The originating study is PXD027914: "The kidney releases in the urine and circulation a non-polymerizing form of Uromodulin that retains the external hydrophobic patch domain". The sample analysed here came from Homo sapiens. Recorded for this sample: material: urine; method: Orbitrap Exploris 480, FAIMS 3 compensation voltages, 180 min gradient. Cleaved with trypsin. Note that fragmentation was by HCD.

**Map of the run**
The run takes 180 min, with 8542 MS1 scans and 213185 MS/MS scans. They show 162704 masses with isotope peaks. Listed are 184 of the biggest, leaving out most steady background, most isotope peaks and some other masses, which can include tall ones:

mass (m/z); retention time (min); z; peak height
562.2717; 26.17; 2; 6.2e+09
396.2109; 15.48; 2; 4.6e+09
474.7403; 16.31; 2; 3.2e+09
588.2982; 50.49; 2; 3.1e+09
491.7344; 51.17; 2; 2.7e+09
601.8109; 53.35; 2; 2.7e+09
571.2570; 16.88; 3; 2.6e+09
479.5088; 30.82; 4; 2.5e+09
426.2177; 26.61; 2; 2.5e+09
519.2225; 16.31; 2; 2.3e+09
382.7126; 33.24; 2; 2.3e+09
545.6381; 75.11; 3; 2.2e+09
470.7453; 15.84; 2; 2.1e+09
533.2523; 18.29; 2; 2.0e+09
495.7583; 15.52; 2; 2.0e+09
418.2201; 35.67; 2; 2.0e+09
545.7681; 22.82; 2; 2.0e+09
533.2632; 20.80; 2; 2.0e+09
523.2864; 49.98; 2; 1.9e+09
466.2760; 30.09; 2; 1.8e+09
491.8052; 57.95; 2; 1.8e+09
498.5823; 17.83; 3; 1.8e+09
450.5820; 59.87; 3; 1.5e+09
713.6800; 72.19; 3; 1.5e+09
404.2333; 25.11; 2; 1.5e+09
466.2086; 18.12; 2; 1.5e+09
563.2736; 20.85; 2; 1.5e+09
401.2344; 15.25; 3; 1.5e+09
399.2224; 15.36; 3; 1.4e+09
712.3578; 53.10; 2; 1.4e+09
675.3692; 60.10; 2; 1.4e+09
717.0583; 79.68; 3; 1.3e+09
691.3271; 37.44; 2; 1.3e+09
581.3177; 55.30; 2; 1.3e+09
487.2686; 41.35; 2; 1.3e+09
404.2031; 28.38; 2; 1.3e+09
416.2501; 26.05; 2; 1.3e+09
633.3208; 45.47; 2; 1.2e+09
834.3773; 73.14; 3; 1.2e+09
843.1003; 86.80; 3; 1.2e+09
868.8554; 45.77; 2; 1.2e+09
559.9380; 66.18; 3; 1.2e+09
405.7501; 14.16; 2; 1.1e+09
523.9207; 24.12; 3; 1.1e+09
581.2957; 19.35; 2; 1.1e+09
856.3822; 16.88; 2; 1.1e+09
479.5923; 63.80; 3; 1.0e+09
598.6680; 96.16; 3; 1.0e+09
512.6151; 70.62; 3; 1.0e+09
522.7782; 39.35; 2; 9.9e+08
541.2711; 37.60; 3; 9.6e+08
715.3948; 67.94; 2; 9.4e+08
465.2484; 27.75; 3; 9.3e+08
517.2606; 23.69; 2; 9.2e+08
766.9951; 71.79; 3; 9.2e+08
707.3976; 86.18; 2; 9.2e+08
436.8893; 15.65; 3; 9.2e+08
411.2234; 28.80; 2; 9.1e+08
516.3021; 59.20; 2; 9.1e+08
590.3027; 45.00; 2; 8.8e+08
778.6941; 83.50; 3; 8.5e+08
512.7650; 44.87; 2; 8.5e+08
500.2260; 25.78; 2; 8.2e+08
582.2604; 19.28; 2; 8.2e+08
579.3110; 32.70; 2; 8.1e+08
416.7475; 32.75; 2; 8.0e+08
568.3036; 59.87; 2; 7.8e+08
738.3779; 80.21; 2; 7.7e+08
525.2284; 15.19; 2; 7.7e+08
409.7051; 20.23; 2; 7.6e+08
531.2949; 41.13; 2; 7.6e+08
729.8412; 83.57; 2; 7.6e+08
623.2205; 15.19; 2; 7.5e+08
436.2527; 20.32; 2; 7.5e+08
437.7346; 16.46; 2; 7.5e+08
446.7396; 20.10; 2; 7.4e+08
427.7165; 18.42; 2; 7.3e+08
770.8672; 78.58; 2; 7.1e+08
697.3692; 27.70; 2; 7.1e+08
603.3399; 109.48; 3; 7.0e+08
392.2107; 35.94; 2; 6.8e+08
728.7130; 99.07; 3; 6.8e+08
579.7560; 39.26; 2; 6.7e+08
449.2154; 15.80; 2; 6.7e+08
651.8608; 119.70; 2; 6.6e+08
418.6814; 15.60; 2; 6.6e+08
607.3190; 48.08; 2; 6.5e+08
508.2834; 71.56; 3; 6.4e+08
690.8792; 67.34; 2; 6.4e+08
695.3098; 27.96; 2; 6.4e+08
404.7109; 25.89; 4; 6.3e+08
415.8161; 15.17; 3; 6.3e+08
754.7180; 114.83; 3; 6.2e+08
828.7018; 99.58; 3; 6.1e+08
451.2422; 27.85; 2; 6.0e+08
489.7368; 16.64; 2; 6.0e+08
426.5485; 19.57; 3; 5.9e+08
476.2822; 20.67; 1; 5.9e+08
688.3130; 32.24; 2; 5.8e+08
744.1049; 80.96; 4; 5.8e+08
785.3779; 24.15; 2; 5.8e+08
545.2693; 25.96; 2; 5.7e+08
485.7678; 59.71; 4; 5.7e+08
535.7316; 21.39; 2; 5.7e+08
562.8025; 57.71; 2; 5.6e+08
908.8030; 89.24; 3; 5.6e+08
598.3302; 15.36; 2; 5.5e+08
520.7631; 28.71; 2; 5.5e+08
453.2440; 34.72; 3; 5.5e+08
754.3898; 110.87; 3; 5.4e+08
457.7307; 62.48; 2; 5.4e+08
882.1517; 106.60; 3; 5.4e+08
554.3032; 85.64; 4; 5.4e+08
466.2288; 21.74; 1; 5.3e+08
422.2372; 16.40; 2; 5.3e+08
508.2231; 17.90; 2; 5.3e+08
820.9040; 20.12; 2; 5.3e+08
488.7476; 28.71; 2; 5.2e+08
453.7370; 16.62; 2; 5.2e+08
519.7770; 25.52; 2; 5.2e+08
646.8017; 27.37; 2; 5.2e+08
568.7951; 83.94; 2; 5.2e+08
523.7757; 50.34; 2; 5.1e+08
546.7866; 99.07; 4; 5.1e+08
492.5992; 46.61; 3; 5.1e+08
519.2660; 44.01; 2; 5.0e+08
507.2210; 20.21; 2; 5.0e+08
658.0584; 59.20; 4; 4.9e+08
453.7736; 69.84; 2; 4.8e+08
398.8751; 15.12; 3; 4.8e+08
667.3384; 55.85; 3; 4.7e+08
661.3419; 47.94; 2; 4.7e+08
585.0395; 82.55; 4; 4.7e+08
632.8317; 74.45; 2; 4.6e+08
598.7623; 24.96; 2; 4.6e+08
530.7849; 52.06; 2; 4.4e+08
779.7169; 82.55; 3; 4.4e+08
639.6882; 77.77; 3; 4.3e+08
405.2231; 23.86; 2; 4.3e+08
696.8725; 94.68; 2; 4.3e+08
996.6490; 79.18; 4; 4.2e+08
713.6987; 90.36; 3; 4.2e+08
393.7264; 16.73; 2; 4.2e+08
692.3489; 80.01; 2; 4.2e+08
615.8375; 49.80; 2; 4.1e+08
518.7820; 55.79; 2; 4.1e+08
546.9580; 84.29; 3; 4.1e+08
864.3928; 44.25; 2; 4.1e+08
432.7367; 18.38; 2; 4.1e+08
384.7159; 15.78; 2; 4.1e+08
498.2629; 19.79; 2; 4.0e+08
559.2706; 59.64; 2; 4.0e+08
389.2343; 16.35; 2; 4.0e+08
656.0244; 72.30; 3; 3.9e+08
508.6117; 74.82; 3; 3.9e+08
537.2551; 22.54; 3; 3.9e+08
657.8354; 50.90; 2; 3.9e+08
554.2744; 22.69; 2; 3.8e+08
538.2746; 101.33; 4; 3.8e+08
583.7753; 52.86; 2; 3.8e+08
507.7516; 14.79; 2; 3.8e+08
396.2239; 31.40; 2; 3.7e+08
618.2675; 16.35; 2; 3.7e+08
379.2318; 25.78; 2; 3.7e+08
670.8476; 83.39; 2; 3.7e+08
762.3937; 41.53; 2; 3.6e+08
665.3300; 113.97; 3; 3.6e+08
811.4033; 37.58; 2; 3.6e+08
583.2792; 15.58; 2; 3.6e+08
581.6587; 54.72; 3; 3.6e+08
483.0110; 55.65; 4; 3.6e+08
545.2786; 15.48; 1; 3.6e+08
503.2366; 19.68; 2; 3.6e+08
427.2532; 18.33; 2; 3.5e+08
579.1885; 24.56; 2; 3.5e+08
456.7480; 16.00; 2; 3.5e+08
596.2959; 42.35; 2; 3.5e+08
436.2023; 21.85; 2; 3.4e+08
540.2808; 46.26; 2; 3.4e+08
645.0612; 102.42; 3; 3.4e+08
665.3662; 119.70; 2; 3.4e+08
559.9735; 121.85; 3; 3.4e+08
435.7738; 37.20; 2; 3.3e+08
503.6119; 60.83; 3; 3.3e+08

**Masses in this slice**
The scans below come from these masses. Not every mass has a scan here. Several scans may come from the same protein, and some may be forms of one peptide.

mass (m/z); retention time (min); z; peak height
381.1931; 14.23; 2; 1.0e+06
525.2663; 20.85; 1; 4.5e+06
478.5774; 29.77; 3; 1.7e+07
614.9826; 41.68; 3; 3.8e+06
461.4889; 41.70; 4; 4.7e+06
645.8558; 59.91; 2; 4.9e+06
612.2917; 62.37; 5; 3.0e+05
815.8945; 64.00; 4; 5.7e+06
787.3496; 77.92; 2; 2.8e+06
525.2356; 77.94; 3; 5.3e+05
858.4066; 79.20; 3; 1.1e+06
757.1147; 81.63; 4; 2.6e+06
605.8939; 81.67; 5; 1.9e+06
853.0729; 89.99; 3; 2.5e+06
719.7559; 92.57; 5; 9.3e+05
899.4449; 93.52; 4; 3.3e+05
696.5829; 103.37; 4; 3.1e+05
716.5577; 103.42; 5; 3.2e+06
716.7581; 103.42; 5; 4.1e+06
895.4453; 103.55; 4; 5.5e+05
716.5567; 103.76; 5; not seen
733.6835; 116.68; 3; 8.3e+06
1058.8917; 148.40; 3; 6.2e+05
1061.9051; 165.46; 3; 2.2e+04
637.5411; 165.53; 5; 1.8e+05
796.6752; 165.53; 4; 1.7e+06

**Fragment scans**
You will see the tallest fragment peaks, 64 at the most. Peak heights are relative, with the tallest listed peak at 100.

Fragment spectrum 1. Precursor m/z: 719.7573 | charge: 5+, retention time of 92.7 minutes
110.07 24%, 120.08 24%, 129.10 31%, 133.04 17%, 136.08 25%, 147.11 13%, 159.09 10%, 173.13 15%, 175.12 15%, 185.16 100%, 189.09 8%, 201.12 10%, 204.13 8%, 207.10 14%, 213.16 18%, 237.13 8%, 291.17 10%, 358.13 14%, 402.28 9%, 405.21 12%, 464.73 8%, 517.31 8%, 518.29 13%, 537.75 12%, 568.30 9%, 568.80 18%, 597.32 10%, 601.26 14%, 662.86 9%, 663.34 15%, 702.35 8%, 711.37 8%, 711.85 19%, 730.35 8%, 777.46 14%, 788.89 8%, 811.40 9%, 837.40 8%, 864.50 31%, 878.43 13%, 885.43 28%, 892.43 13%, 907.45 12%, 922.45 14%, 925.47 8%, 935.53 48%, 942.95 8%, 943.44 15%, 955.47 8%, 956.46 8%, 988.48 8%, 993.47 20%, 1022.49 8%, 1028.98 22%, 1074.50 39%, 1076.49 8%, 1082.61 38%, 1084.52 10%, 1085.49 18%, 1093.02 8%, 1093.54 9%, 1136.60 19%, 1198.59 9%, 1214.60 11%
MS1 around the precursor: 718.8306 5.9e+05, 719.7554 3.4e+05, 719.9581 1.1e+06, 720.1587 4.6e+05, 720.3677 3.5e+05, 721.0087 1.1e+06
Rank 1: VIDGM[Oxidation]TVVHSIELQATDGHDRPLTN[Deamidated]C[Carbamidomethyl]SIINSGK
Confidence in the match: medium
Source protein: Peptidyl-prolyl cis-trans isomerase C (PPIC, P45877), if the peptide is right
Assigned peaks:
mz,ion
147.11,y1
204.13,y2
291.17,y3
405.21,y4
518.29,y5
878.43,y8
993.47,y9
885.43,y16++
942.95,y17++
1028.98,y19++
1093.02,y20++
213.16,b2
129.10,y1-H2O
1076.49,y10-H2O
1084.52,y20-NH3++
185.16,a2
110.07,immonium H
133.04,immonium C(cam)

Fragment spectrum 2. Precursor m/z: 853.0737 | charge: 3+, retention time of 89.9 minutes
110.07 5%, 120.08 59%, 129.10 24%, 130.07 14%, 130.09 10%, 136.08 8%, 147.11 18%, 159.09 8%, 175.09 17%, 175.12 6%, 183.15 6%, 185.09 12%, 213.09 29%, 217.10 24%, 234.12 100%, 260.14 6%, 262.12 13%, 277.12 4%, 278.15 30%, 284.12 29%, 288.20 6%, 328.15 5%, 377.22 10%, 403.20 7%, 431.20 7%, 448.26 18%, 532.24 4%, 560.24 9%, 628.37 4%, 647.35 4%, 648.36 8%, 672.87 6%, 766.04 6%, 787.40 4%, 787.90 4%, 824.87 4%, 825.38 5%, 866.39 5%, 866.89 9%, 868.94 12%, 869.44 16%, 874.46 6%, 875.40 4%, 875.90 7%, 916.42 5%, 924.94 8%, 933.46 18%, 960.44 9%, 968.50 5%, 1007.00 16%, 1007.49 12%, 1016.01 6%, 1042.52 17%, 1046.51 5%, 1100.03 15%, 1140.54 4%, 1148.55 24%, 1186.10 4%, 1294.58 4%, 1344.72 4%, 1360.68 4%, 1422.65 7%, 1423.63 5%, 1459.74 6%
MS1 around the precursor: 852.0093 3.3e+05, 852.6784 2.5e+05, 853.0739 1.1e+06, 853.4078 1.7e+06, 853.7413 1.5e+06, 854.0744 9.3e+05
Rank 1: NFPDAFEYNN[Deamidated]VSRQPETVAVMK
Confidence in the match: medium
Competing matches: NFPDAFEYN[Deamidated]NVSRQPETVAVMK - very low
Positional isomers that this scan does not fully resolve.
Source protein: Carboxypeptidase M (CPM, P14384)
Assigned peaks (best match):
mz,ion
147.11,y1
278.15,y2
377.22,y3
448.26,y4
648.36,y6
874.46,y8
1344.72,y12
672.87,y12++
1459.74,y13
787.40,y14++
868.94,y15++
933.46,y16++
1007.00,y17++
1042.52,y18++
1100.03,y19++
1148.55,y20++
766.04,y20+++
262.12,b2
1140.54,b20++
129.10,y1-H2O
130.09,y1-NH3
260.14,y2-H2O
924.94,y16-NH3++
234.12,a2
185.09,int. PD-CO
213.09,int. PD
277.12,int. FE
284.12,int. PDA
328.15,int. PET
431.20,int. FPDA
560.24,int. PDAFE
120.08,immonium F
136.08,immonium Y
787.90,y14++ M+1
869.44,y15++ M+1

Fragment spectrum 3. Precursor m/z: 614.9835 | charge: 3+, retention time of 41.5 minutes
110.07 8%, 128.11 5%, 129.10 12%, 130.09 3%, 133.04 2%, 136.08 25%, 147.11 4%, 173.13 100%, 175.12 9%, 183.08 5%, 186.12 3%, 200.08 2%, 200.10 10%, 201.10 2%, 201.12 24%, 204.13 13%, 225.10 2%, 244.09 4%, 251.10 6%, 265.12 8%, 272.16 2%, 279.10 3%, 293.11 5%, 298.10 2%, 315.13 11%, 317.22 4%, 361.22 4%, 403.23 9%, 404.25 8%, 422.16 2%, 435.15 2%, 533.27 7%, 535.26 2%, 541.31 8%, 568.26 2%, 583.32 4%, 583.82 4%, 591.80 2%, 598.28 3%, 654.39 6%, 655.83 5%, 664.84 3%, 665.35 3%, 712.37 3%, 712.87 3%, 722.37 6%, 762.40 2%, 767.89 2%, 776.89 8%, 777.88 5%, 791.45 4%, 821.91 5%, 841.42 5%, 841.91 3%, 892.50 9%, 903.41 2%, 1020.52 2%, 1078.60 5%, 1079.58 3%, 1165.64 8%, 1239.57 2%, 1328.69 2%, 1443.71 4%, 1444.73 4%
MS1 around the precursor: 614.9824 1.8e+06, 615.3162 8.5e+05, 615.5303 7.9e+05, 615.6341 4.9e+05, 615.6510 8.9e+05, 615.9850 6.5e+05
Rank 1: TVAQN[Deamidated]YSSVTHLHSIGK
Confidence in the match: high
Source protein: Carboxypeptidase M (CPM, P14384)
Assigned peaks:
mz,ion
147.11,y1
204.13,y2
317.22,y3
404.25,y4
541.31,y5
654.39,y6
791.45,y7
892.50,y8
1078.60,y10
1165.64,y11
583.32,y11++
1328.69,y12
664.84,y12++
1443.71,y13
722.37,y13++
821.91,y15++
201.12,b2
272.16,b3
129.10,y1-H2O
130.09,y1-NH3
186.12,y2-H2O
655.83,y12-H2O++
777.88,y14-NH3++
173.13,a2
200.10,int. AQ
225.10,int. HS
244.09,int. QN[Deamidated]
251.10,int. YS
279.10,int. N[Deamidated]Y
315.13,int. AQN[Deamidated]
110.07,immonium H
136.08,immonium Y
583.82,y11++ M+1
665.35,y12++ M+1

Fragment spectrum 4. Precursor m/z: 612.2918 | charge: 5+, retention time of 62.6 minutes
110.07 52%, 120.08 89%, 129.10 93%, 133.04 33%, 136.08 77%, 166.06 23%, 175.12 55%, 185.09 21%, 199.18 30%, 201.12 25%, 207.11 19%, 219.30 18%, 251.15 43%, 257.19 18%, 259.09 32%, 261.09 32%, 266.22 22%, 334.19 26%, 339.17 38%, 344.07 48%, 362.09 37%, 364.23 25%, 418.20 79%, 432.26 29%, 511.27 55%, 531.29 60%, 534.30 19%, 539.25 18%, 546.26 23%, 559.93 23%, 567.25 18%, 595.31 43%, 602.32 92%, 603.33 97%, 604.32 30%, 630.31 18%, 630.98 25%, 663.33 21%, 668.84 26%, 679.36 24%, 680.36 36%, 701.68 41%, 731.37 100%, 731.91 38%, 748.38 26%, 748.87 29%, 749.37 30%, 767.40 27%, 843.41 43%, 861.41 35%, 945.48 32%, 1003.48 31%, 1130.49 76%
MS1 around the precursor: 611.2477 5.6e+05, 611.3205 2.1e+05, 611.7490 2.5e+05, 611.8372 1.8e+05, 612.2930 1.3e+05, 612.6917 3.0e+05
Rank 1: IHIM[Oxidation]PSM[Oxidation]NPDGFEAVKKPDC[Carbamidomethyl]YYSIGR
Confidence in the match: fairly high
Source protein: Carboxypeptidase M (CPM, P14384)
Assigned peaks:
mz,ion
175.12,y1
432.26,y4
595.31,y5
1130.49,y9
843.41,y14++
945.48,y16++
251.15,b2
364.23,b3
511.27,b4
339.17,b6-H2O++
110.07,immonium H
120.08,immonium F
133.04,immonium C(cam)
136.08,immonium Y

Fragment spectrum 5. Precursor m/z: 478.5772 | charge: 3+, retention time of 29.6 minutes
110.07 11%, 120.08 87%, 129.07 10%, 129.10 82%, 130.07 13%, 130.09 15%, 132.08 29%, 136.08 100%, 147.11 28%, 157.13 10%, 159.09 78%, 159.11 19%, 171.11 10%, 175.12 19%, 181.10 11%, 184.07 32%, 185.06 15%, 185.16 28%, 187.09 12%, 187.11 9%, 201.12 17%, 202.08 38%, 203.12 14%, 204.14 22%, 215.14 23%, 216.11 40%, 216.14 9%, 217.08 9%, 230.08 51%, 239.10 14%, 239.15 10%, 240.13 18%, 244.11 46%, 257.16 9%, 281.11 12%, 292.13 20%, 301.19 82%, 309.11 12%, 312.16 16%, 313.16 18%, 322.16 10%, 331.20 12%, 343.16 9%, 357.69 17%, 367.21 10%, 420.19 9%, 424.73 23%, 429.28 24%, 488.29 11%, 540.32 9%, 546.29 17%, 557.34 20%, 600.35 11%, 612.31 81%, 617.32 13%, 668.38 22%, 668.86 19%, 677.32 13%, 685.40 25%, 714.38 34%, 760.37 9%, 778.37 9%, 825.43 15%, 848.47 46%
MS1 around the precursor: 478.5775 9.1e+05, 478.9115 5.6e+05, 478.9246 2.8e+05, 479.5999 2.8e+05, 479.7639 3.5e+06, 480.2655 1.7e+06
Rank 1: NDLGWYQQKPGK
Confidence in the match: high
Source protein: Immunoglobulin kappa variable 1-17 (IGKV1-17, P01599) (or a close relative)
Assigned peaks:
mz,ion
147.11,y1
204.14,y2
301.19,y3
429.28,y4
557.34,y5
685.40,y6
848.47,y7
424.73,y7++
546.29,y9++
230.08,b2
343.16,b3
129.10,y1-H2O
130.09,y1-NH3
187.11,y2-NH3
540.32,y5-NH3
668.38,y6-NH3
202.08,a2
420.19,int. YQQ
136.08,immonium Y
159.09,immonium W

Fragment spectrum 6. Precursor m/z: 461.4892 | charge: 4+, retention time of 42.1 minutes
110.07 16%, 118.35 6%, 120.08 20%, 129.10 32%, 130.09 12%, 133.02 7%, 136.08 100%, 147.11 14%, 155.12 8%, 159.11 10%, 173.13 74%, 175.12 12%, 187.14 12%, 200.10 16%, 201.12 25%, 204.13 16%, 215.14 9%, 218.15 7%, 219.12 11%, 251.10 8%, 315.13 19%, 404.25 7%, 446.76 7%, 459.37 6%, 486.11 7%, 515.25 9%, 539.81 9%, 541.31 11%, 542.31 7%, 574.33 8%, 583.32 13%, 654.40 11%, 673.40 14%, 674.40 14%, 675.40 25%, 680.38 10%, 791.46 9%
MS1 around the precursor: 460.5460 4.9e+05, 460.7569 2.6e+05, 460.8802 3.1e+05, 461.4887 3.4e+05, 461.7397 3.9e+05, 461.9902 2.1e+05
Same neutral mass as scan 3, at another charge. Shared peaks include that scan's b2, y1, y2, y4, y5, y6, y7 and y11++.
Rank 1: TVAQN[Deamidated]YSSVTHLHSIGK
Confidence in the match: medium
Competing matches: TVAQ[Deamidated]NYSSVTHLHSIGK - very low
Source protein: Carboxypeptidase M (CPM, P14384)
Assigned peaks (best match):
mz,ion
147.11,y1
204.13,y2
159.11,y3++
404.25,y4
541.31,y5
654.40,y6
791.46,y7
446.76,y8++
539.81,y10++
583.32,y11++
201.12,b2
515.25,b5
129.10,y1-H2O
130.09,y1-NH3
574.33,y11-H2O++
173.13,a2
200.10,int. AQ
251.10,int. YS
315.13,int. AQN[Deamidated]
110.07,immonium H
136.08,immonium Y

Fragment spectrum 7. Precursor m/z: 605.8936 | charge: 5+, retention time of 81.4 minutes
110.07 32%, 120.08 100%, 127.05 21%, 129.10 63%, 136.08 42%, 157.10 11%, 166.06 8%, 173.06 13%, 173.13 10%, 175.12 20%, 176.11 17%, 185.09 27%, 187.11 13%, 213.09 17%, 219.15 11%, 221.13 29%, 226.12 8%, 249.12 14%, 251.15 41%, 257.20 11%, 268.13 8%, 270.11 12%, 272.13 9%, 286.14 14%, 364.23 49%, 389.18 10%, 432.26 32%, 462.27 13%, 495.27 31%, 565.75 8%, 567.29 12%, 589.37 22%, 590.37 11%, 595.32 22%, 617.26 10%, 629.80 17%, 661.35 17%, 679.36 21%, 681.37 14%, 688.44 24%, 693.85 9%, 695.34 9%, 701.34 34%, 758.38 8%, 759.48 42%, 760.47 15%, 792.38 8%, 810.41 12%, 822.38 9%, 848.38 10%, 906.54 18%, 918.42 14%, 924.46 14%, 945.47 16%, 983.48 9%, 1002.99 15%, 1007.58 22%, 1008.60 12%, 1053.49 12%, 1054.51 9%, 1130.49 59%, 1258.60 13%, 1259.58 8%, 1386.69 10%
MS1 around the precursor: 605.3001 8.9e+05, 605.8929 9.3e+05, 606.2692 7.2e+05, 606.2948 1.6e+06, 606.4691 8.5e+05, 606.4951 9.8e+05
Compared with scan 4, this peptide measures about 31.99 Da lighter. Shared peaks include scan 4's b2, b3, y1, y4, y5, y9 and y16++.
Rank 1: IHIMPSMNPDGFEAVKKPDC[Carbamidomethyl]YYSIGR
Confidence in the match: high
Source protein: Carboxypeptidase M (CPM, P14384)
Assigned peaks:
mz,ion
175.12,y1
432.26,y4
595.32,y5
758.38,y6
918.42,y7
1130.49,y9
565.75,y9++
1258.60,y10
629.80,y10++
1386.69,y11
693.85,y11++
945.47,y16++
1002.99,y17++
701.34,y18+++
251.15,b2
364.23,b3
495.27,b4
679.36,b6
810.41,b7
924.46,b8
1054.51,b19++
661.35,b6-H2O
792.38,b7-H2O
157.10,int. PS-CO
173.06,int. DG
185.09,int. PS
213.09,int. PD
257.20,int. KK
270.11,int. PDG
617.26,int. PDGFEA
110.07,immonium H
120.08,immonium F
136.08,immonium Y

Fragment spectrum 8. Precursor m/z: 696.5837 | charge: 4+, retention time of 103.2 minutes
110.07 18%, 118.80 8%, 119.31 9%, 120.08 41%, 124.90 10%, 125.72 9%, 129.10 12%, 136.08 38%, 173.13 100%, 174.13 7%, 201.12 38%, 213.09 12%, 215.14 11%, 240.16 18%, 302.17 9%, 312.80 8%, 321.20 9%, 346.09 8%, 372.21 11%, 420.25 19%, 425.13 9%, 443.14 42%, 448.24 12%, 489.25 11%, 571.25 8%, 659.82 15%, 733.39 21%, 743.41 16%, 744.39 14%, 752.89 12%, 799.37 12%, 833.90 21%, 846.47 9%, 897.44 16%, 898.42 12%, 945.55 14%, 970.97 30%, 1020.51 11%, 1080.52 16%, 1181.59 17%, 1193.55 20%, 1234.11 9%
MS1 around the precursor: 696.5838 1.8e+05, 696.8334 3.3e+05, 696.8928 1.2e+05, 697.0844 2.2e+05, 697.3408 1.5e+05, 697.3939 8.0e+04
Rank 1: SLTPDDDVFQYLAHTYASRNPNMK
Confidence in the match: fairly high
Source protein: Carboxypeptidase M (CPM, P14384)
Assigned peaks:
mz,ion
489.25,y4
1080.52,y9
1181.59,y10
659.82,y11++
897.44,y15++
970.97,y16++
1020.51,y17++
201.12,b2
302.17,b3
129.10,y1-H2O
173.13,a2
213.09,int. PD
215.14,int. LT
443.14,int. PDDD
110.07,immonium H
120.08,immonium F
136.08,immonium Y

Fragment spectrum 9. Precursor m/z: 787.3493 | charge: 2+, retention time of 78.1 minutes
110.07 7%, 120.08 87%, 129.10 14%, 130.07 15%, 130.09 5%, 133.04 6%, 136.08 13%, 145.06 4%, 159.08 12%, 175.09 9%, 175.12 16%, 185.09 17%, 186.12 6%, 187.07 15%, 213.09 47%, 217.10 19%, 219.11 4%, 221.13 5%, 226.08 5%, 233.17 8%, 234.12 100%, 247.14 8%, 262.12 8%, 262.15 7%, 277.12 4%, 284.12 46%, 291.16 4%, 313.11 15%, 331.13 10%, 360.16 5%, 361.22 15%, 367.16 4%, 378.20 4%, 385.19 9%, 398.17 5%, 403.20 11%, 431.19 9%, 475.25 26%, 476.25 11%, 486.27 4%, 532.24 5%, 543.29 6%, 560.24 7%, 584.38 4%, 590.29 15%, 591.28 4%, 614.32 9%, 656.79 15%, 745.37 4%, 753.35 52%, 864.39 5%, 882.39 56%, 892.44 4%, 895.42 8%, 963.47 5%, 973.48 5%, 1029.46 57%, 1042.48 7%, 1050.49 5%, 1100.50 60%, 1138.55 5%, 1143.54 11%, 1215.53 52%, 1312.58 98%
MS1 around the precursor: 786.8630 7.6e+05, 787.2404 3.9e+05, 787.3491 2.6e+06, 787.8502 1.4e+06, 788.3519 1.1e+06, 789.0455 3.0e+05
Rank 1: NFPDAFEYNN[Deamidated]VSR
Confidence in the match: low
Competing matches: NFPDAFEYN[Deamidated]NVSR - low
Positional isomers that this scan does not fully resolve.
Source protein: Carboxypeptidase M (CPM, P14384)
Assigned peaks (best match):
mz,ion
175.12,y1
262.15,y2
361.22,y3
476.25,y4
590.29,y5
753.35,y6
882.39,y7
1029.46,y8
1100.50,y9
1215.53,y10
1312.58,y11
656.79,y11++
262.12,b2
864.39,y7-H2O
234.12,a2
159.08,int. DA-CO
185.09,int. PD-CO
187.07,int. DA
213.09,int. PD
219.11,int. AF
277.12,int. FE
284.12,int. PDA
360.16,int. FPD
431.19,int. FPDA
120.08,immonium F
136.08,immonium Y

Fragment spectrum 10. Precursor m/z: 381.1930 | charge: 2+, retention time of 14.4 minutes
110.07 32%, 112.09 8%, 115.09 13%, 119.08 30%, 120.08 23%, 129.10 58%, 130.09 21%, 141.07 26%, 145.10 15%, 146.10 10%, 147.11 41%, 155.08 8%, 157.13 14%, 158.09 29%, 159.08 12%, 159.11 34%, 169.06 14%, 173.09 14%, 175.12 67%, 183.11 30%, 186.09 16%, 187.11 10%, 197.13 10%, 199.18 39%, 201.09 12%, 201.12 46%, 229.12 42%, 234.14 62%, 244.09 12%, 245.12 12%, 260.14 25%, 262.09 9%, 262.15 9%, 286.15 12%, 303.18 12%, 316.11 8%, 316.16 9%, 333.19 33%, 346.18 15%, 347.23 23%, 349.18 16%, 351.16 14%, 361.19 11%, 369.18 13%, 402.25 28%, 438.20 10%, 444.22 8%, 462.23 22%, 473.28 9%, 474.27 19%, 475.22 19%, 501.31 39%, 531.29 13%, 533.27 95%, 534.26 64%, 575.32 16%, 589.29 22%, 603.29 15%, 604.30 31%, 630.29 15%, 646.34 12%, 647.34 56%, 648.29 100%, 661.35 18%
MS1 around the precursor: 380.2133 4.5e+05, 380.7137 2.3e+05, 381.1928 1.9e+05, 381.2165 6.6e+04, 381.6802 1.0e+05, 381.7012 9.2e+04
Rank 1: LDAEASR
Confidence in the match: high
Source protein: Chondroitin sulfate proteoglycan 4 (CSPG4, Q6UVK1)
Assigned peaks:
mz,ion
175.12,y1
262.15,y2
333.19,y3
462.23,y4
533.27,y5
648.29,y6
229.12,b2
158.09,y1-NH3
245.12,y2-NH3
316.16,y3-NH3
444.22,y4-H2O
201.12,a2
316.11,int. DAE
112.09,immonium R-NH3

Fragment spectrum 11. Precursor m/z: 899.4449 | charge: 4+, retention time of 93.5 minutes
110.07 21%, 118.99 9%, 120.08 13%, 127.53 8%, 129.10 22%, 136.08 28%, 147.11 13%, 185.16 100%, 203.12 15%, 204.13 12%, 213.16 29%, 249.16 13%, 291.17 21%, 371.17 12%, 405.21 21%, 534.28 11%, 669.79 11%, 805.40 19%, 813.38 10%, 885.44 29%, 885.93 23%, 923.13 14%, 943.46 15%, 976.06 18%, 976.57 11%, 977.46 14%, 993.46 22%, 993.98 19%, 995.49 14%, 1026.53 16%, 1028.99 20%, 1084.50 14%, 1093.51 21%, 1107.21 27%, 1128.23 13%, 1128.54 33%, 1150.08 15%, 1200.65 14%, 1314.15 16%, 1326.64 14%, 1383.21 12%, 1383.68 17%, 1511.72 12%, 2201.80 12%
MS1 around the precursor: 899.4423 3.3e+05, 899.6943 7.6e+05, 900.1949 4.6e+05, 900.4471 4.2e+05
Rank 1: VIDGM[Oxidation]TVVHSIELQATDGHDRPLTN[Deamidated]C[Carbamidomethyl]SIINSGK
Confidence in the match: medium
Competing matches: VIDGM[Oxidation]TVVHSIELQATDGHDRPLTNC[Carbamidomethyl]SIIN[Deamidated]SGK - very low
Positional isomers that this scan does not fully resolve.
Source protein: Peptidyl-prolyl cis-trans isomerase C (PPIC, P45877), if the peptide is right
Assigned peaks (best match):
mz,ion
147.11,y1
204.13,y2
291.17,y3
405.21,y4
993.46,y9
885.44,y16++
1028.99,y19++
1314.15,y24++
213.16,b2
129.10,y1-H2O
1084.50,y20-NH3++
185.16,a2
110.07,immonium H

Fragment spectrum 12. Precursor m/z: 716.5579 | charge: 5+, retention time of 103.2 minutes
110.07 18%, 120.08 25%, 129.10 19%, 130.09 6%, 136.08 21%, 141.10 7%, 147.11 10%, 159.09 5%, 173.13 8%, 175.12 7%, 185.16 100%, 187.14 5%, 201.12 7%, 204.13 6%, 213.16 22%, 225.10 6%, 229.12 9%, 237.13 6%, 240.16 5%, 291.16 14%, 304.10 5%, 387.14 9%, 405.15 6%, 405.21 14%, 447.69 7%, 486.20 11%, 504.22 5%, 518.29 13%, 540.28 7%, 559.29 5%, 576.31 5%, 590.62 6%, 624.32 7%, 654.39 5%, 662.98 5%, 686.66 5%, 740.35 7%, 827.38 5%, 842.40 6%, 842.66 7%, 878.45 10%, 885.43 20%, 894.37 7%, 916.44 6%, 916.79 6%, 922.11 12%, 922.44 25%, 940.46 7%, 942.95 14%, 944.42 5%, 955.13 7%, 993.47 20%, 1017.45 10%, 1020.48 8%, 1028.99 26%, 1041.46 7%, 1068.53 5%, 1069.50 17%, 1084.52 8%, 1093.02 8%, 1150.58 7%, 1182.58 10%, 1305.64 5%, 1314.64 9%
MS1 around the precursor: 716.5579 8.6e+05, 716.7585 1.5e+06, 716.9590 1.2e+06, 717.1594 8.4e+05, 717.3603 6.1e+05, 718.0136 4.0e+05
Rank 1: VIDGMTVVHSIELQATDGHDRPLTN[Deamidated]C[Carbamidomethyl]SIINSGK
Confidence in the match: fairly high
Source protein: Peptidyl-prolyl cis-trans isomerase C (PPIC, P45877)
Assigned peaks:
mz,ion
147.11,y1
204.13,y2
291.16,y3
405.21,y4
518.29,y5
878.45,y8
993.47,y9
885.43,y16++
590.62,y16+++
942.95,y17++
1028.99,y19++
1093.02,y20++
922.11,y25+++
955.13,y26+++
1084.52,y30+++
213.16,b2
129.10,y1-H2O
130.09,y1-NH3
1020.48,y19-NH3++
1305.64,y24-NH3++
185.16,a2
173.13,int. TV-CO
201.12,int. TV
225.10,int. HS
229.12,int. ID
237.13,int. VH
304.10,int. DGM
405.15,int. DGMT
110.07,immonium H
922.44,y25+++ M+1

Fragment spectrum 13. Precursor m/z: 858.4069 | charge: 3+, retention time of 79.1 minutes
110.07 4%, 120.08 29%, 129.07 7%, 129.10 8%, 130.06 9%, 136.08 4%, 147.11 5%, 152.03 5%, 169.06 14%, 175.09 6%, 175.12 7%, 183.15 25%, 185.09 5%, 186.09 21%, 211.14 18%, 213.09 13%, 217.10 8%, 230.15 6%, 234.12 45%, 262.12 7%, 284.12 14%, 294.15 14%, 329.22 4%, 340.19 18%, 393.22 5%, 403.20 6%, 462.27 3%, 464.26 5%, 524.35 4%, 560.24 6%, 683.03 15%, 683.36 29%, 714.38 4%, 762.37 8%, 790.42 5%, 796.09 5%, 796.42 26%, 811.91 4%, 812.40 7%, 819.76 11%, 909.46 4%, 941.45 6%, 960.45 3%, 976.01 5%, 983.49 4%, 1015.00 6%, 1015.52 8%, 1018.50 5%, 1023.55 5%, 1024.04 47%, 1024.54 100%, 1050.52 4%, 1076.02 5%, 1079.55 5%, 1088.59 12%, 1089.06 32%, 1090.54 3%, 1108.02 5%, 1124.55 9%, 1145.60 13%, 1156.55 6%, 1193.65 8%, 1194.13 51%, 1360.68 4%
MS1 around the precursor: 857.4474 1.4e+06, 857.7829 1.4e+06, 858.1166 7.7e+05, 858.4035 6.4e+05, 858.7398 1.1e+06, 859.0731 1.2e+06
Rank 1: NFPDAFEYNN[Deamidated]VSRQPETVAVM[Oxidation]K
Confidence in the match: low
Competing matches: NFPDAFEYN[Deamidated]NVSRQPETVAVM[Oxidation]K - very low; NFPDAFEYNNVSRQ[Deamidated]PETVAVM[Oxidation]K - very low
Positional isomers that this scan does not fully resolve.
Source protein: Carboxypeptidase M (CPM, P14384)
Assigned peaks (best match):
mz,ion
147.11,y1
294.15,y2
393.22,y3
464.26,y4
941.45,y16++
1015.00,y17++
1050.52,y18++
1108.02,y19++
1156.55,y20++
262.12,b2
129.10,y1-H2O
230.15,y2-CH4SO
329.22,y3-CH4SO
909.46,y16-CH4SO++
1076.02,y19-CH4SO++
1124.55,y20-CH4SO++
234.12,a2
120.08,immonium F
136.08,immonium Y

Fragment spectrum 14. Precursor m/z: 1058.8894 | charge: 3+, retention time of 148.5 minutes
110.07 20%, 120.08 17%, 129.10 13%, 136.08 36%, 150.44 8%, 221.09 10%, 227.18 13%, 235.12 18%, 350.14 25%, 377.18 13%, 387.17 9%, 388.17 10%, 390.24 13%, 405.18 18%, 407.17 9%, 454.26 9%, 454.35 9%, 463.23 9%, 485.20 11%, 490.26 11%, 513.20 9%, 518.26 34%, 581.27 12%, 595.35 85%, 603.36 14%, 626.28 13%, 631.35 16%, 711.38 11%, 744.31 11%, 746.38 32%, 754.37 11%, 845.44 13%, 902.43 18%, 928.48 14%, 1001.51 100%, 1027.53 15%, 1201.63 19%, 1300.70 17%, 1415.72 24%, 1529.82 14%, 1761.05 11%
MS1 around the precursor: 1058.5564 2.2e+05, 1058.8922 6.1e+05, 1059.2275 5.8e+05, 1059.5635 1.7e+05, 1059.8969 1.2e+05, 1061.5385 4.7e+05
Rank 1: YGEYYLLLLPGSYIIN[Deamidated]VTVPGHDPHITK at M+1
Confidence in the match: fairly high
Source protein: Carboxypeptidase M (CPM, P14384)
Assigned peaks:
mz,ion
595.35,y5
1001.51,y9
1201.63,y11
1300.70,y12
1415.72,y13
221.09,b2
350.14,b3
513.20,b4
902.43,b7
129.10,y1-H2O
485.20,a4
227.18,int. LL
235.12,int. PH
390.24,int. YLL
405.18,int. PGSY
407.17,int. PGHD
463.23,int. DPHI
518.26,int. PGSYI
631.35,int. PGSYII
110.07,immonium H
136.08,immonium Y

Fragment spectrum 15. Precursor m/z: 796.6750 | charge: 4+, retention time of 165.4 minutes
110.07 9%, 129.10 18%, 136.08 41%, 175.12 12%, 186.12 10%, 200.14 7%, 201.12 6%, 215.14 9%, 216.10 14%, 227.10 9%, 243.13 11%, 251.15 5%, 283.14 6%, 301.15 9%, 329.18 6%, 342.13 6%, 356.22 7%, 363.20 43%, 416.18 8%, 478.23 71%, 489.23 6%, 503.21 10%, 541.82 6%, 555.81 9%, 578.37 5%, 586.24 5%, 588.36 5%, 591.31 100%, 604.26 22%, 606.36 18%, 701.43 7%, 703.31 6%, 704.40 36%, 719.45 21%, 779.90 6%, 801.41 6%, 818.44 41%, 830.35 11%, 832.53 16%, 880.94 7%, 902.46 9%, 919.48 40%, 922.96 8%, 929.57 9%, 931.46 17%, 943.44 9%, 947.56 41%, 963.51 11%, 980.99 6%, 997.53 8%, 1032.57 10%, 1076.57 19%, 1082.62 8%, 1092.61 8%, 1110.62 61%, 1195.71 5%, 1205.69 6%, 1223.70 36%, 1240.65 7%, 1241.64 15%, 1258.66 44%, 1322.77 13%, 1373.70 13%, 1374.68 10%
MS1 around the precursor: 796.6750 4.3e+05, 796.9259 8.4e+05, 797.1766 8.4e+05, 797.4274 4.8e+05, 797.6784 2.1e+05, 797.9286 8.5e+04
Rank 1: ELLLHLIDYLVTSDGKDPEITNLIN[Deamidated]STR
Confidence in the match: high
Source protein: Carboxypeptidase M (CPM, P14384)
Assigned peaks:
mz,ion
175.12,y1
363.20,y3
478.23,y4
591.31,y5
704.40,y6
818.44,y7
919.48,y8
1032.57,y9
1258.66,y11
1373.70,y12
779.90,y14++
880.94,y16++
931.46,y17++
980.99,y18++
243.13,b2
356.22,b3
606.36,b5
719.45,b6
832.53,b7
947.56,b8
1110.62,b9
555.81,b9++
1223.70,b10
1322.77,b11
963.51,b17++
1076.57,b19++
1240.65,b22++
801.41,y7-NH3
902.46,y8-NH3
1241.64,y11-NH3
701.43,b6-H2O
1092.61,b9-H2O
1205.69,b10-H2O
215.14,a2
578.37,a5
1082.62,a9
1195.71,a10
186.12,int. GK
201.12,int. VT
216.10,int. TN
227.10,int. PE
251.15,int. LH
301.15,int. DGK
329.18,int. ITN
342.13,int. DPE
416.18,int. DGKD
110.07,immonium H
136.08,immonium Y

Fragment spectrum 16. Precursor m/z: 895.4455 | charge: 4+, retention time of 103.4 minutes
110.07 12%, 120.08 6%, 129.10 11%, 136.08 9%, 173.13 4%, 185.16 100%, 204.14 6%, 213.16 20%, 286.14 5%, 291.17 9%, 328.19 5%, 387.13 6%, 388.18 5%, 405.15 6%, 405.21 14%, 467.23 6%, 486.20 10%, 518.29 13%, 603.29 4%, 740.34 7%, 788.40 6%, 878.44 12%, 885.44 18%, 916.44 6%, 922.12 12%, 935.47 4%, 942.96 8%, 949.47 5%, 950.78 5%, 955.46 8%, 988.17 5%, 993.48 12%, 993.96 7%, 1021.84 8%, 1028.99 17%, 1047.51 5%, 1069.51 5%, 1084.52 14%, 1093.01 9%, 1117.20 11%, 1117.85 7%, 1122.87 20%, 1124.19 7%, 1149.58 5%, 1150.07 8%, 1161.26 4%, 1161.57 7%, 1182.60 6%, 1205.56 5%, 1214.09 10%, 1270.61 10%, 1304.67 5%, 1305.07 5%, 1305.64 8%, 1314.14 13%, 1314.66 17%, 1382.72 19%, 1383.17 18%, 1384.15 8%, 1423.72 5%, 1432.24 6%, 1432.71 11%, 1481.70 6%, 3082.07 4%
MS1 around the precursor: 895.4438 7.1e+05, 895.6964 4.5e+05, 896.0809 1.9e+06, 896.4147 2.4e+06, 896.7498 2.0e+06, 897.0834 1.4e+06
The same neutral mass as scan 12, in a different charge state and at about the same time. Recurring here: that scan's y8, y9, y16++, y17++, y19++, y20++, y25+++ and y30+++.
Rank 1: VIDGMTVVHSIELQATDGHDRPLTN[Deamidated]C[Carbamidomethyl]SIINSGK
Confidence in the match: fairly high
Source protein: Peptidyl-prolyl cis-trans isomerase C (PPIC, P45877)
Assigned peaks:
mz,ion
204.14,y2
291.17,y3
405.21,y4
518.29,y5
878.44,y8
993.48,y9
1304.67,y12
788.40,y14++
885.44,y16++
942.96,y17++
1028.99,y19++
1093.01,y20++
1149.58,y21++
1214.09,y22++
1270.61,y23++
1314.14,y24++
922.12,y25+++
988.17,y27+++
1021.84,y28+++
1084.52,y30+++
1122.87,y31+++
213.16,b2
328.19,b3
129.10,y1-H2O
388.18,y4-NH3
1205.56,y22-NH3++
1305.64,y24-NH3++
185.16,a2
286.14,int. IDG
405.15,int. DGMT
467.23,int. HSIE
110.07,immonium H

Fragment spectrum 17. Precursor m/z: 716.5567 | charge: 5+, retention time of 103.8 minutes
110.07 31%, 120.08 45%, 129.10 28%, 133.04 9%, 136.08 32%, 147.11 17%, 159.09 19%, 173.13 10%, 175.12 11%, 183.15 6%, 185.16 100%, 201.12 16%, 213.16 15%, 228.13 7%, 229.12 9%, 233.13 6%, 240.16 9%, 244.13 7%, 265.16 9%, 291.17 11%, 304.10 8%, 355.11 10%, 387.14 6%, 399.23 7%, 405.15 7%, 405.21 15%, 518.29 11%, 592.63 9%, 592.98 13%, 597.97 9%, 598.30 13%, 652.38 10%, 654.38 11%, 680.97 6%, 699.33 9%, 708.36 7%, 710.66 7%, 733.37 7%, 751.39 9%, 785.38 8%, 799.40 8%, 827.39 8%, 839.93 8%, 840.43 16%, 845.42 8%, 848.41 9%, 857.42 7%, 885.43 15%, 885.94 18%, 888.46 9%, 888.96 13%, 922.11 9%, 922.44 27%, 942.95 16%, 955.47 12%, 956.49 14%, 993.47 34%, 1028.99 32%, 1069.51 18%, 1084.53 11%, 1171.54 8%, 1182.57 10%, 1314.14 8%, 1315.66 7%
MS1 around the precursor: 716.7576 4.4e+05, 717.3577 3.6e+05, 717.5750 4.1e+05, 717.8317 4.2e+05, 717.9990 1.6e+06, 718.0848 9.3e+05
Same neutral mass as scan 16, in a different charge state and at about the same time. Recurring here: that scan's y5, y9, y16++, y17++, y19++, y24++, y25+++ and y30+++.
Rank 1: VIDGMTVVHSIELQATDGHDRPLTN[Deamidated]C[Carbamidomethyl]SIINSGK
Confidence in the match: medium
Source protein: Peptidyl-prolyl cis-trans isomerase C (PPIC, P45877), if the peptide is right
Assigned peaks:
mz,ion
147.11,y1
291.17,y3
405.21,y4
518.29,y5
993.47,y9
885.43,y16++
942.95,y17++
1028.99,y19++
1314.14,y24++
922.11,y25+++
1084.53,y30+++
213.16,b2
129.10,y1-H2O
848.41,y15-NH3++
185.16,a2
304.10,int. DGM
405.15,int. DGMT
110.07,immonium H
133.04,immonium C(cam)
885.94,y16++ M+1

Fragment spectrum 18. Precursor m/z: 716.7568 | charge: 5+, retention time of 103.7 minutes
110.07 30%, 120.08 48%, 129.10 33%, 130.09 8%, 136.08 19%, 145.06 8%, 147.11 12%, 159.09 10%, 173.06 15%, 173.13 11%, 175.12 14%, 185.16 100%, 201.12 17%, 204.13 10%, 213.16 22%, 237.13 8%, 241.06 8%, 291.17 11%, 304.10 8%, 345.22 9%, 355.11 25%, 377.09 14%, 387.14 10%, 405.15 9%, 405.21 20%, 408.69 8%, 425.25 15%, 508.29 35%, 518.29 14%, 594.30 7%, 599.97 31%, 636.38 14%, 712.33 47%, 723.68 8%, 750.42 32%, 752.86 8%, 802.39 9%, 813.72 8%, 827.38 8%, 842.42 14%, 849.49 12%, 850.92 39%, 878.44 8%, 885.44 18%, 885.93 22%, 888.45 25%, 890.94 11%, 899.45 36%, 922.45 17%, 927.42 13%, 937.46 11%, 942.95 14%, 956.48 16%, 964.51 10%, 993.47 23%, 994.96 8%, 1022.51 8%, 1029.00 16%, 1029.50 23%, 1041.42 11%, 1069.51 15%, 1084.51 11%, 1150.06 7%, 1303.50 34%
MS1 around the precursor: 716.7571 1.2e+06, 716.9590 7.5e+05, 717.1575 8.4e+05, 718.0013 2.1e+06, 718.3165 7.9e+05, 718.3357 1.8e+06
Rank 1: VIDGMTVVHSIELQATDGHDRPLTN[Deamidated]C[Carbamidomethyl]SIINSGK at M+1
Confidence in the match: medium
Competing matches: VIDGMTVVHSIELQ[Deamidated]ATDGHDRPLTN[Deamidated]C[Carbamidomethyl]SIINSGK - very low
Either deamidation, or the instrument picked a heavier isotope.
Source protein: Peptidyl-prolyl cis-trans isomerase C (PPIC, P45877)
Assigned peaks (best match):
mz,ion
147.11,y1
204.13,y2
291.17,y3
405.21,y4
518.29,y5
878.44,y8
993.47,y9
885.44,y16++
942.95,y17++
1029.00,y19++
213.16,b2
129.10,y1-H2O
130.09,y1-NH3
185.16,a2
304.10,int. DGM
405.15,int. DGMT
110.07,immonium H
1029.50,y19++ M+1

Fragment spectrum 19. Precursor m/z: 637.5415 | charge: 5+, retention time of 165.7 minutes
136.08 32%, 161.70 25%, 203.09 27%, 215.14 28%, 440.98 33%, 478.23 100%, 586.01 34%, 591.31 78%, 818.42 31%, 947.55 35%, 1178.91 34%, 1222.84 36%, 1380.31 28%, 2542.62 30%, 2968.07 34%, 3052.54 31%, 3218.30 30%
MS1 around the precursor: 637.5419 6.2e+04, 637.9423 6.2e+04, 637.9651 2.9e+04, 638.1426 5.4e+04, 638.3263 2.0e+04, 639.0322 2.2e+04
The same neutral mass as scan 15, in a different charge state and at about the same time. Shared peaks include that scan's b8, y4, y5 and y7.
Rank 1: ELLLHLIDYLVTSDGKDPEITNLIN[Deamidated]STR
Confidence in the match: low
Source protein: Carboxypeptidase M (CPM, P14384), if the peptide is right
Assigned peaks:
mz,ion
478.23,y4
591.31,y5
818.42,y7
947.55,b8
215.14,a2
136.08,immonium Y

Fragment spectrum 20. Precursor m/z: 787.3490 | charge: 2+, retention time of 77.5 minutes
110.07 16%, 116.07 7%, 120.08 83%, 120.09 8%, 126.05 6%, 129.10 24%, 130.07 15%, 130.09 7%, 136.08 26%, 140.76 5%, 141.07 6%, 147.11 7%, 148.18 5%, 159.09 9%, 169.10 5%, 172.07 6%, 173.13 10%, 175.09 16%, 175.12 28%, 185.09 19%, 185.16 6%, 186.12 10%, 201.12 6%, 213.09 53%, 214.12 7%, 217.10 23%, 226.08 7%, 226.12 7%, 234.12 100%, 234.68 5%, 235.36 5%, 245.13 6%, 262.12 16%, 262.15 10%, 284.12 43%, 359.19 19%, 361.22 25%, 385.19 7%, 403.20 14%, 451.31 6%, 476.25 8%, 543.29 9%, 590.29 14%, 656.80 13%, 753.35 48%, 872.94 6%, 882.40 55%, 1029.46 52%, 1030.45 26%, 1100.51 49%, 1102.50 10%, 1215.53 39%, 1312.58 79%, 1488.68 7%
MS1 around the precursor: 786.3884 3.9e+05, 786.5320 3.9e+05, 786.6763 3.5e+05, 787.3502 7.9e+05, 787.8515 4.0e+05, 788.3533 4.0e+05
Rank 1: NFPDAFEYNN[Deamidated]VSR
Confidence in the match: fairly high
Competing matches: NFPDAFEYN[Deamidated]NVSR - very low
Positional isomers that this scan does not fully resolve.
Source protein: Carboxypeptidase M (CPM, P14384)
Assigned peaks (best match):
mz,ion
175.12,y1
262.15,y2
361.22,y3
476.25,y4
590.29,y5
753.35,y6
882.40,y7
1029.46,y8
1100.51,y9
1215.53,y10
1312.58,y11
656.80,y11++
262.12,b2
245.13,y2-NH3
234.12,a2
185.09,int. PD-CO
213.09,int. PD
284.12,int. PDA
120.08,immonium F
136.08,immonium Y

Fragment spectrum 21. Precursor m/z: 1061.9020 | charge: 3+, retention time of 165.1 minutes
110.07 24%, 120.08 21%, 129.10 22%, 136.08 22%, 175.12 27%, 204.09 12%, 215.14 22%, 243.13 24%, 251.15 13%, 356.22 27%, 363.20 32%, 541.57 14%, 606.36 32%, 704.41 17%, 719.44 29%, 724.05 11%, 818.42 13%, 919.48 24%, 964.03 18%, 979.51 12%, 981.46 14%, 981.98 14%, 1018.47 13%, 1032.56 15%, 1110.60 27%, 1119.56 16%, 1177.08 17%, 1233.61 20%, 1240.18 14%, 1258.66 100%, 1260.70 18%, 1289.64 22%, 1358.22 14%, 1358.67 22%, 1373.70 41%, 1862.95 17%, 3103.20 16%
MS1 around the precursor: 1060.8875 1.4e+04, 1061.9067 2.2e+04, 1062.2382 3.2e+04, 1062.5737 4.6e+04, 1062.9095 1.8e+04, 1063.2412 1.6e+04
The same neutral mass as scan 15, at another charge and at about the same time. Shared peaks include that scan's b9, y1, y3, y6, y8, y9, y11 and y12.
Rank 1: ELLLHLIDYLVTSDGKDPEITNLIN[Deamidated]STR
Confidence in the match: fairly high
Competing matches: ELLLHLIDYLVTSDGKDPEITN[Deamidated]LINSTR - very low
Positional isomers that this scan does not fully resolve.
Source protein: Carboxypeptidase M (CPM, P14384)
Assigned peaks (best match):
mz,ion
175.12,y1
363.20,y3
704.41,y6
919.48,y8
1032.56,y9
1258.66,y11
1373.70,y12
243.13,b2
356.22,b3
606.36,b5
719.44,b6
1110.60,b9
215.14,a2
251.15,int. LH
110.07,immonium H
136.08,immonium Y

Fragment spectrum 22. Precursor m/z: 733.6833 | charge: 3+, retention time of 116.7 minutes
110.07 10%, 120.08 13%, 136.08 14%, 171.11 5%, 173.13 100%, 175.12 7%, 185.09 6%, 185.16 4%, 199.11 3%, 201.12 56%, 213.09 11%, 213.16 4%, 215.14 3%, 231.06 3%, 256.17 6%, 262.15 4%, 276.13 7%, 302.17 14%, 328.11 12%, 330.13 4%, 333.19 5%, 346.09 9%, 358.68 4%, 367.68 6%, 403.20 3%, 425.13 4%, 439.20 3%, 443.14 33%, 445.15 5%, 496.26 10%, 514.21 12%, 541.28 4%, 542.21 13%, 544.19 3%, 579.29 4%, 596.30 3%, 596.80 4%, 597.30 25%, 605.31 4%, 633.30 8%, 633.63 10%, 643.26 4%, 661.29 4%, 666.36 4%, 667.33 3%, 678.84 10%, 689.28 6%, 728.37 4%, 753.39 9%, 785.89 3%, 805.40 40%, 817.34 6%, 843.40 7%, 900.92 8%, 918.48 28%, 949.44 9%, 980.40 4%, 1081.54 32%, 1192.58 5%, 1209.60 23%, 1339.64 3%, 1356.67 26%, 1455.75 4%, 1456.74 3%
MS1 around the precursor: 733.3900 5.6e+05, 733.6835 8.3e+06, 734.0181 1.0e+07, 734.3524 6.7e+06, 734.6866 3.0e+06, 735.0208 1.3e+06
Relative to scan 8, this peptide measures about 584.28 Da lighter. Shared peaks include scan 8's b2 and b3. Moved by the same mass, divided by the ion's charge: scan 8's y10 to 597.30 (y5 here), y11++ to 367.68 (y6++ here), y15++ to 605.31 (y10++ here), y16++ to 678.84 (y11++ here), y17++ to 728.37 (y12++ here).
Rank 1: SLTPDDDVFQYLAHTYASR
Confidence in the match: high
Source protein: Carboxypeptidase M (CPM, P14384)
Assigned peaks:
mz,ion
175.12,y1
262.15,y2
333.19,y3
496.26,y4
597.30,y5
367.68,y6++
805.40,y7
403.20,y7++
918.48,y8
1081.54,y9
541.28,y9++
1209.60,y10
605.31,y10++
1356.67,y11
678.84,y11++
1455.75,y12
728.37,y12++
785.89,y13++
843.40,y14++
900.92,y15++
949.44,y16++
633.30,y16+++
201.12,b2
302.17,b3
579.29,y5-H2O
358.68,y6-H2O++
1192.58,y10-NH3
596.30,y10-H2O++
596.80,y10-NH3++
1339.64,y11-NH3
173.13,a2
171.11,int. TP-CO
185.09,int. PD-CO
199.11,int. TP
213.09,int. PD
215.14,int. LT
231.06,int. DD
276.13,int. FQ
328.11,int. PDD
330.13,int. DDV
346.09,int. DDD
439.20,int. FQY
443.14,int. PDDD
445.15,int. DDDV
542.21,int. PDDDV
689.28,int. PDDDVF
110.07,immonium H
120.08,immonium F
136.08,immonium Y
633.63,y16+++ M+1

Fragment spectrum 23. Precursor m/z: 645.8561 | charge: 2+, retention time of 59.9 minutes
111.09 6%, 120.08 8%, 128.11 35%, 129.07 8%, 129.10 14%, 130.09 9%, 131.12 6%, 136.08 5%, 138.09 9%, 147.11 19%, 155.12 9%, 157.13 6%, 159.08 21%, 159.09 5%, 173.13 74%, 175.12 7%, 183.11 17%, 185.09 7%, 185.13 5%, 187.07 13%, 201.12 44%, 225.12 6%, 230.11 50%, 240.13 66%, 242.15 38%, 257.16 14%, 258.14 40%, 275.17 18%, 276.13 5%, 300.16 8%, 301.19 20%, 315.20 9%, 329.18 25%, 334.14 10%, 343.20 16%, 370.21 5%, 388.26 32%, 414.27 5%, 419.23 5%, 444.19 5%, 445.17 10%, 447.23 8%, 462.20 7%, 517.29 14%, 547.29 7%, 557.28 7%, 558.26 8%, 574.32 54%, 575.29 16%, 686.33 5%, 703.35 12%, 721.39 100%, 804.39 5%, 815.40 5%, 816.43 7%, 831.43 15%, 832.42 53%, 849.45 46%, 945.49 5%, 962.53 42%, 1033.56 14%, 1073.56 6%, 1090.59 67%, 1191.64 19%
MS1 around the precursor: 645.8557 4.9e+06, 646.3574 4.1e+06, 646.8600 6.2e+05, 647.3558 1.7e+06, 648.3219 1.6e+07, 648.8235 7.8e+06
Rank 1: VTGALQFGELQK
Confidence in the match: high
Source protein: Chondroitin sulfate proteoglycan 4 (CSPG4, Q6UVK1)
Assigned peaks:
mz,ion
147.11,y1
275.17,y2
388.26,y3
517.29,y4
574.32,y5
721.39,y6
849.45,y7
962.53,y8
1090.59,y10
1191.64,y11
201.12,b2
258.14,b3
329.18,b4
129.10,y1-H2O
130.09,y1-NH3
257.16,y2-H2O
831.43,y7-H2O
832.42,y7-NH3
1073.56,y10-NH3
183.11,b2-H2O
240.13,b3-H2O
173.13,a2
301.19,a4
129.07,int. GA
157.13,int. AL-CO
159.08,int. TG
185.13,int. AL
187.07,int. GE
230.11,int. TGA
242.15,int. LQ
276.13,int. QF
300.16,int. GEL
334.14,int. FGE
343.20,int. TGAL
370.21,int. GALQ
447.23,int. FGEL
462.20,int. QFGE
120.08,immonium F

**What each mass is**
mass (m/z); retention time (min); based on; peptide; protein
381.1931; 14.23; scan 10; LDAEASR; CSPG4
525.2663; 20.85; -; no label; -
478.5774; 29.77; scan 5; NDLGWYQQKPGK; IGKV1-17 (or a close relative)
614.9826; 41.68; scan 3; TVAQN[Deamidated]YSSVTHLHSIGK; CPM
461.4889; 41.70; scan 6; TVAQN[Deamidated]YSSVTHLHSIGK (uncertain); CPM
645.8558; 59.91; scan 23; VTGALQFGELQK; CSPG4
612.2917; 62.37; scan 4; IHIM[Oxidation]PSM[Oxidation]NPDGFEAVKKPDC[Carbamidomethyl]YYSIGR; CPM
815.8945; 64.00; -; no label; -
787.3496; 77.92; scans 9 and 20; NFPDAFEYNN[Deamidated]VSR (site uncertain); CPM
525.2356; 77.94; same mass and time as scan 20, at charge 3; NFPDAFEYNN[Deamidated]VSR (site uncertain); CPM
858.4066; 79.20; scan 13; NFPDAFEYNN[Deamidated]VSRQPETVAVM[Oxidation]K (site uncertain); CPM
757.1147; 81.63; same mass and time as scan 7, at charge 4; IHIMPSMNPDGFEAVKKPDC[Carbamidomethyl]YYSIGR; CPM
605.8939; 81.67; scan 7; IHIMPSMNPDGFEAVKKPDC[Carbamidomethyl]YYSIGR; CPM
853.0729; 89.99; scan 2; NFPDAFEYNN[Deamidated]VSRQPETVAVMK (site uncertain); CPM
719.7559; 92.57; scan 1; VIDGM[Oxidation]TVVHSIELQATDGHDRPLTN[Deamidated]C[Carbamidomethyl]SIINSGK (uncertain); PPIC, if the peptide is right
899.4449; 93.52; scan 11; VIDGM[Oxidation]TVVHSIELQATDGHDRPLTN[Deamidated]C[Carbamidomethyl]SIINSGK (uncertain); PPIC, if the peptide is right
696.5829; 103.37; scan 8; SLTPDDDVFQYLAHTYASRNPNMK; CPM
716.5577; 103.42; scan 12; VIDGMTVVHSIELQATDGHDRPLTN[Deamidated]C[Carbamidomethyl]SIINSGK; PPIC
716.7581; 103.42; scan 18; VIDGMTVVHSIELQATDGHDRPLTN[Deamidated]C[Carbamidomethyl]SIINSGK at M+1 (uncertain); PPIC
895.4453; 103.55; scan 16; VIDGMTVVHSIELQATDGHDRPLTN[Deamidated]C[Carbamidomethyl]SIINSGK; PPIC
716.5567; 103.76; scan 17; VIDGMTVVHSIELQATDGHDRPLTN[Deamidated]C[Carbamidomethyl]SIINSGK (uncertain); PPIC, if the peptide is right
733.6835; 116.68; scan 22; SLTPDDDVFQYLAHTYASR; CPM
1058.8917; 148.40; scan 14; YGEYYLLLLPGSYIIN[Deamidated]VTVPGHDPHITK at M+1; CPM
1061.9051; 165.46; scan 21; ELLLHLIDYLVTSDGKDPEITNLIN[Deamidated]STR (site uncertain); CPM
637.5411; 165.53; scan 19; ELLLHLIDYLVTSDGKDPEITNLIN[Deamidated]STR (uncertain); CPM, if the peptide is right
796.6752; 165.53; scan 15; ELLLHLIDYLVTSDGKDPEITNLIN[Deamidated]STR; CPM

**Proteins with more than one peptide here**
- Scans 2, 3, 4, 6, 7, 8, 9, 13, 14, 15, 20, 21 and 22: 8 peptides of Carboxypeptidase M (CPM, P14384). These scans cover residues 34-50, 91-144, 155-176, 214-237 and 348-375 of its 443 residues. Scan 19 may belong here too.
- Scans 10 and 23: 2 peptides of Chondroitin sulfate proteoglycan 4 (CSPG4, Q6UVK1). These scans cover residues 327-333 and 703-714 of its 2322 residues.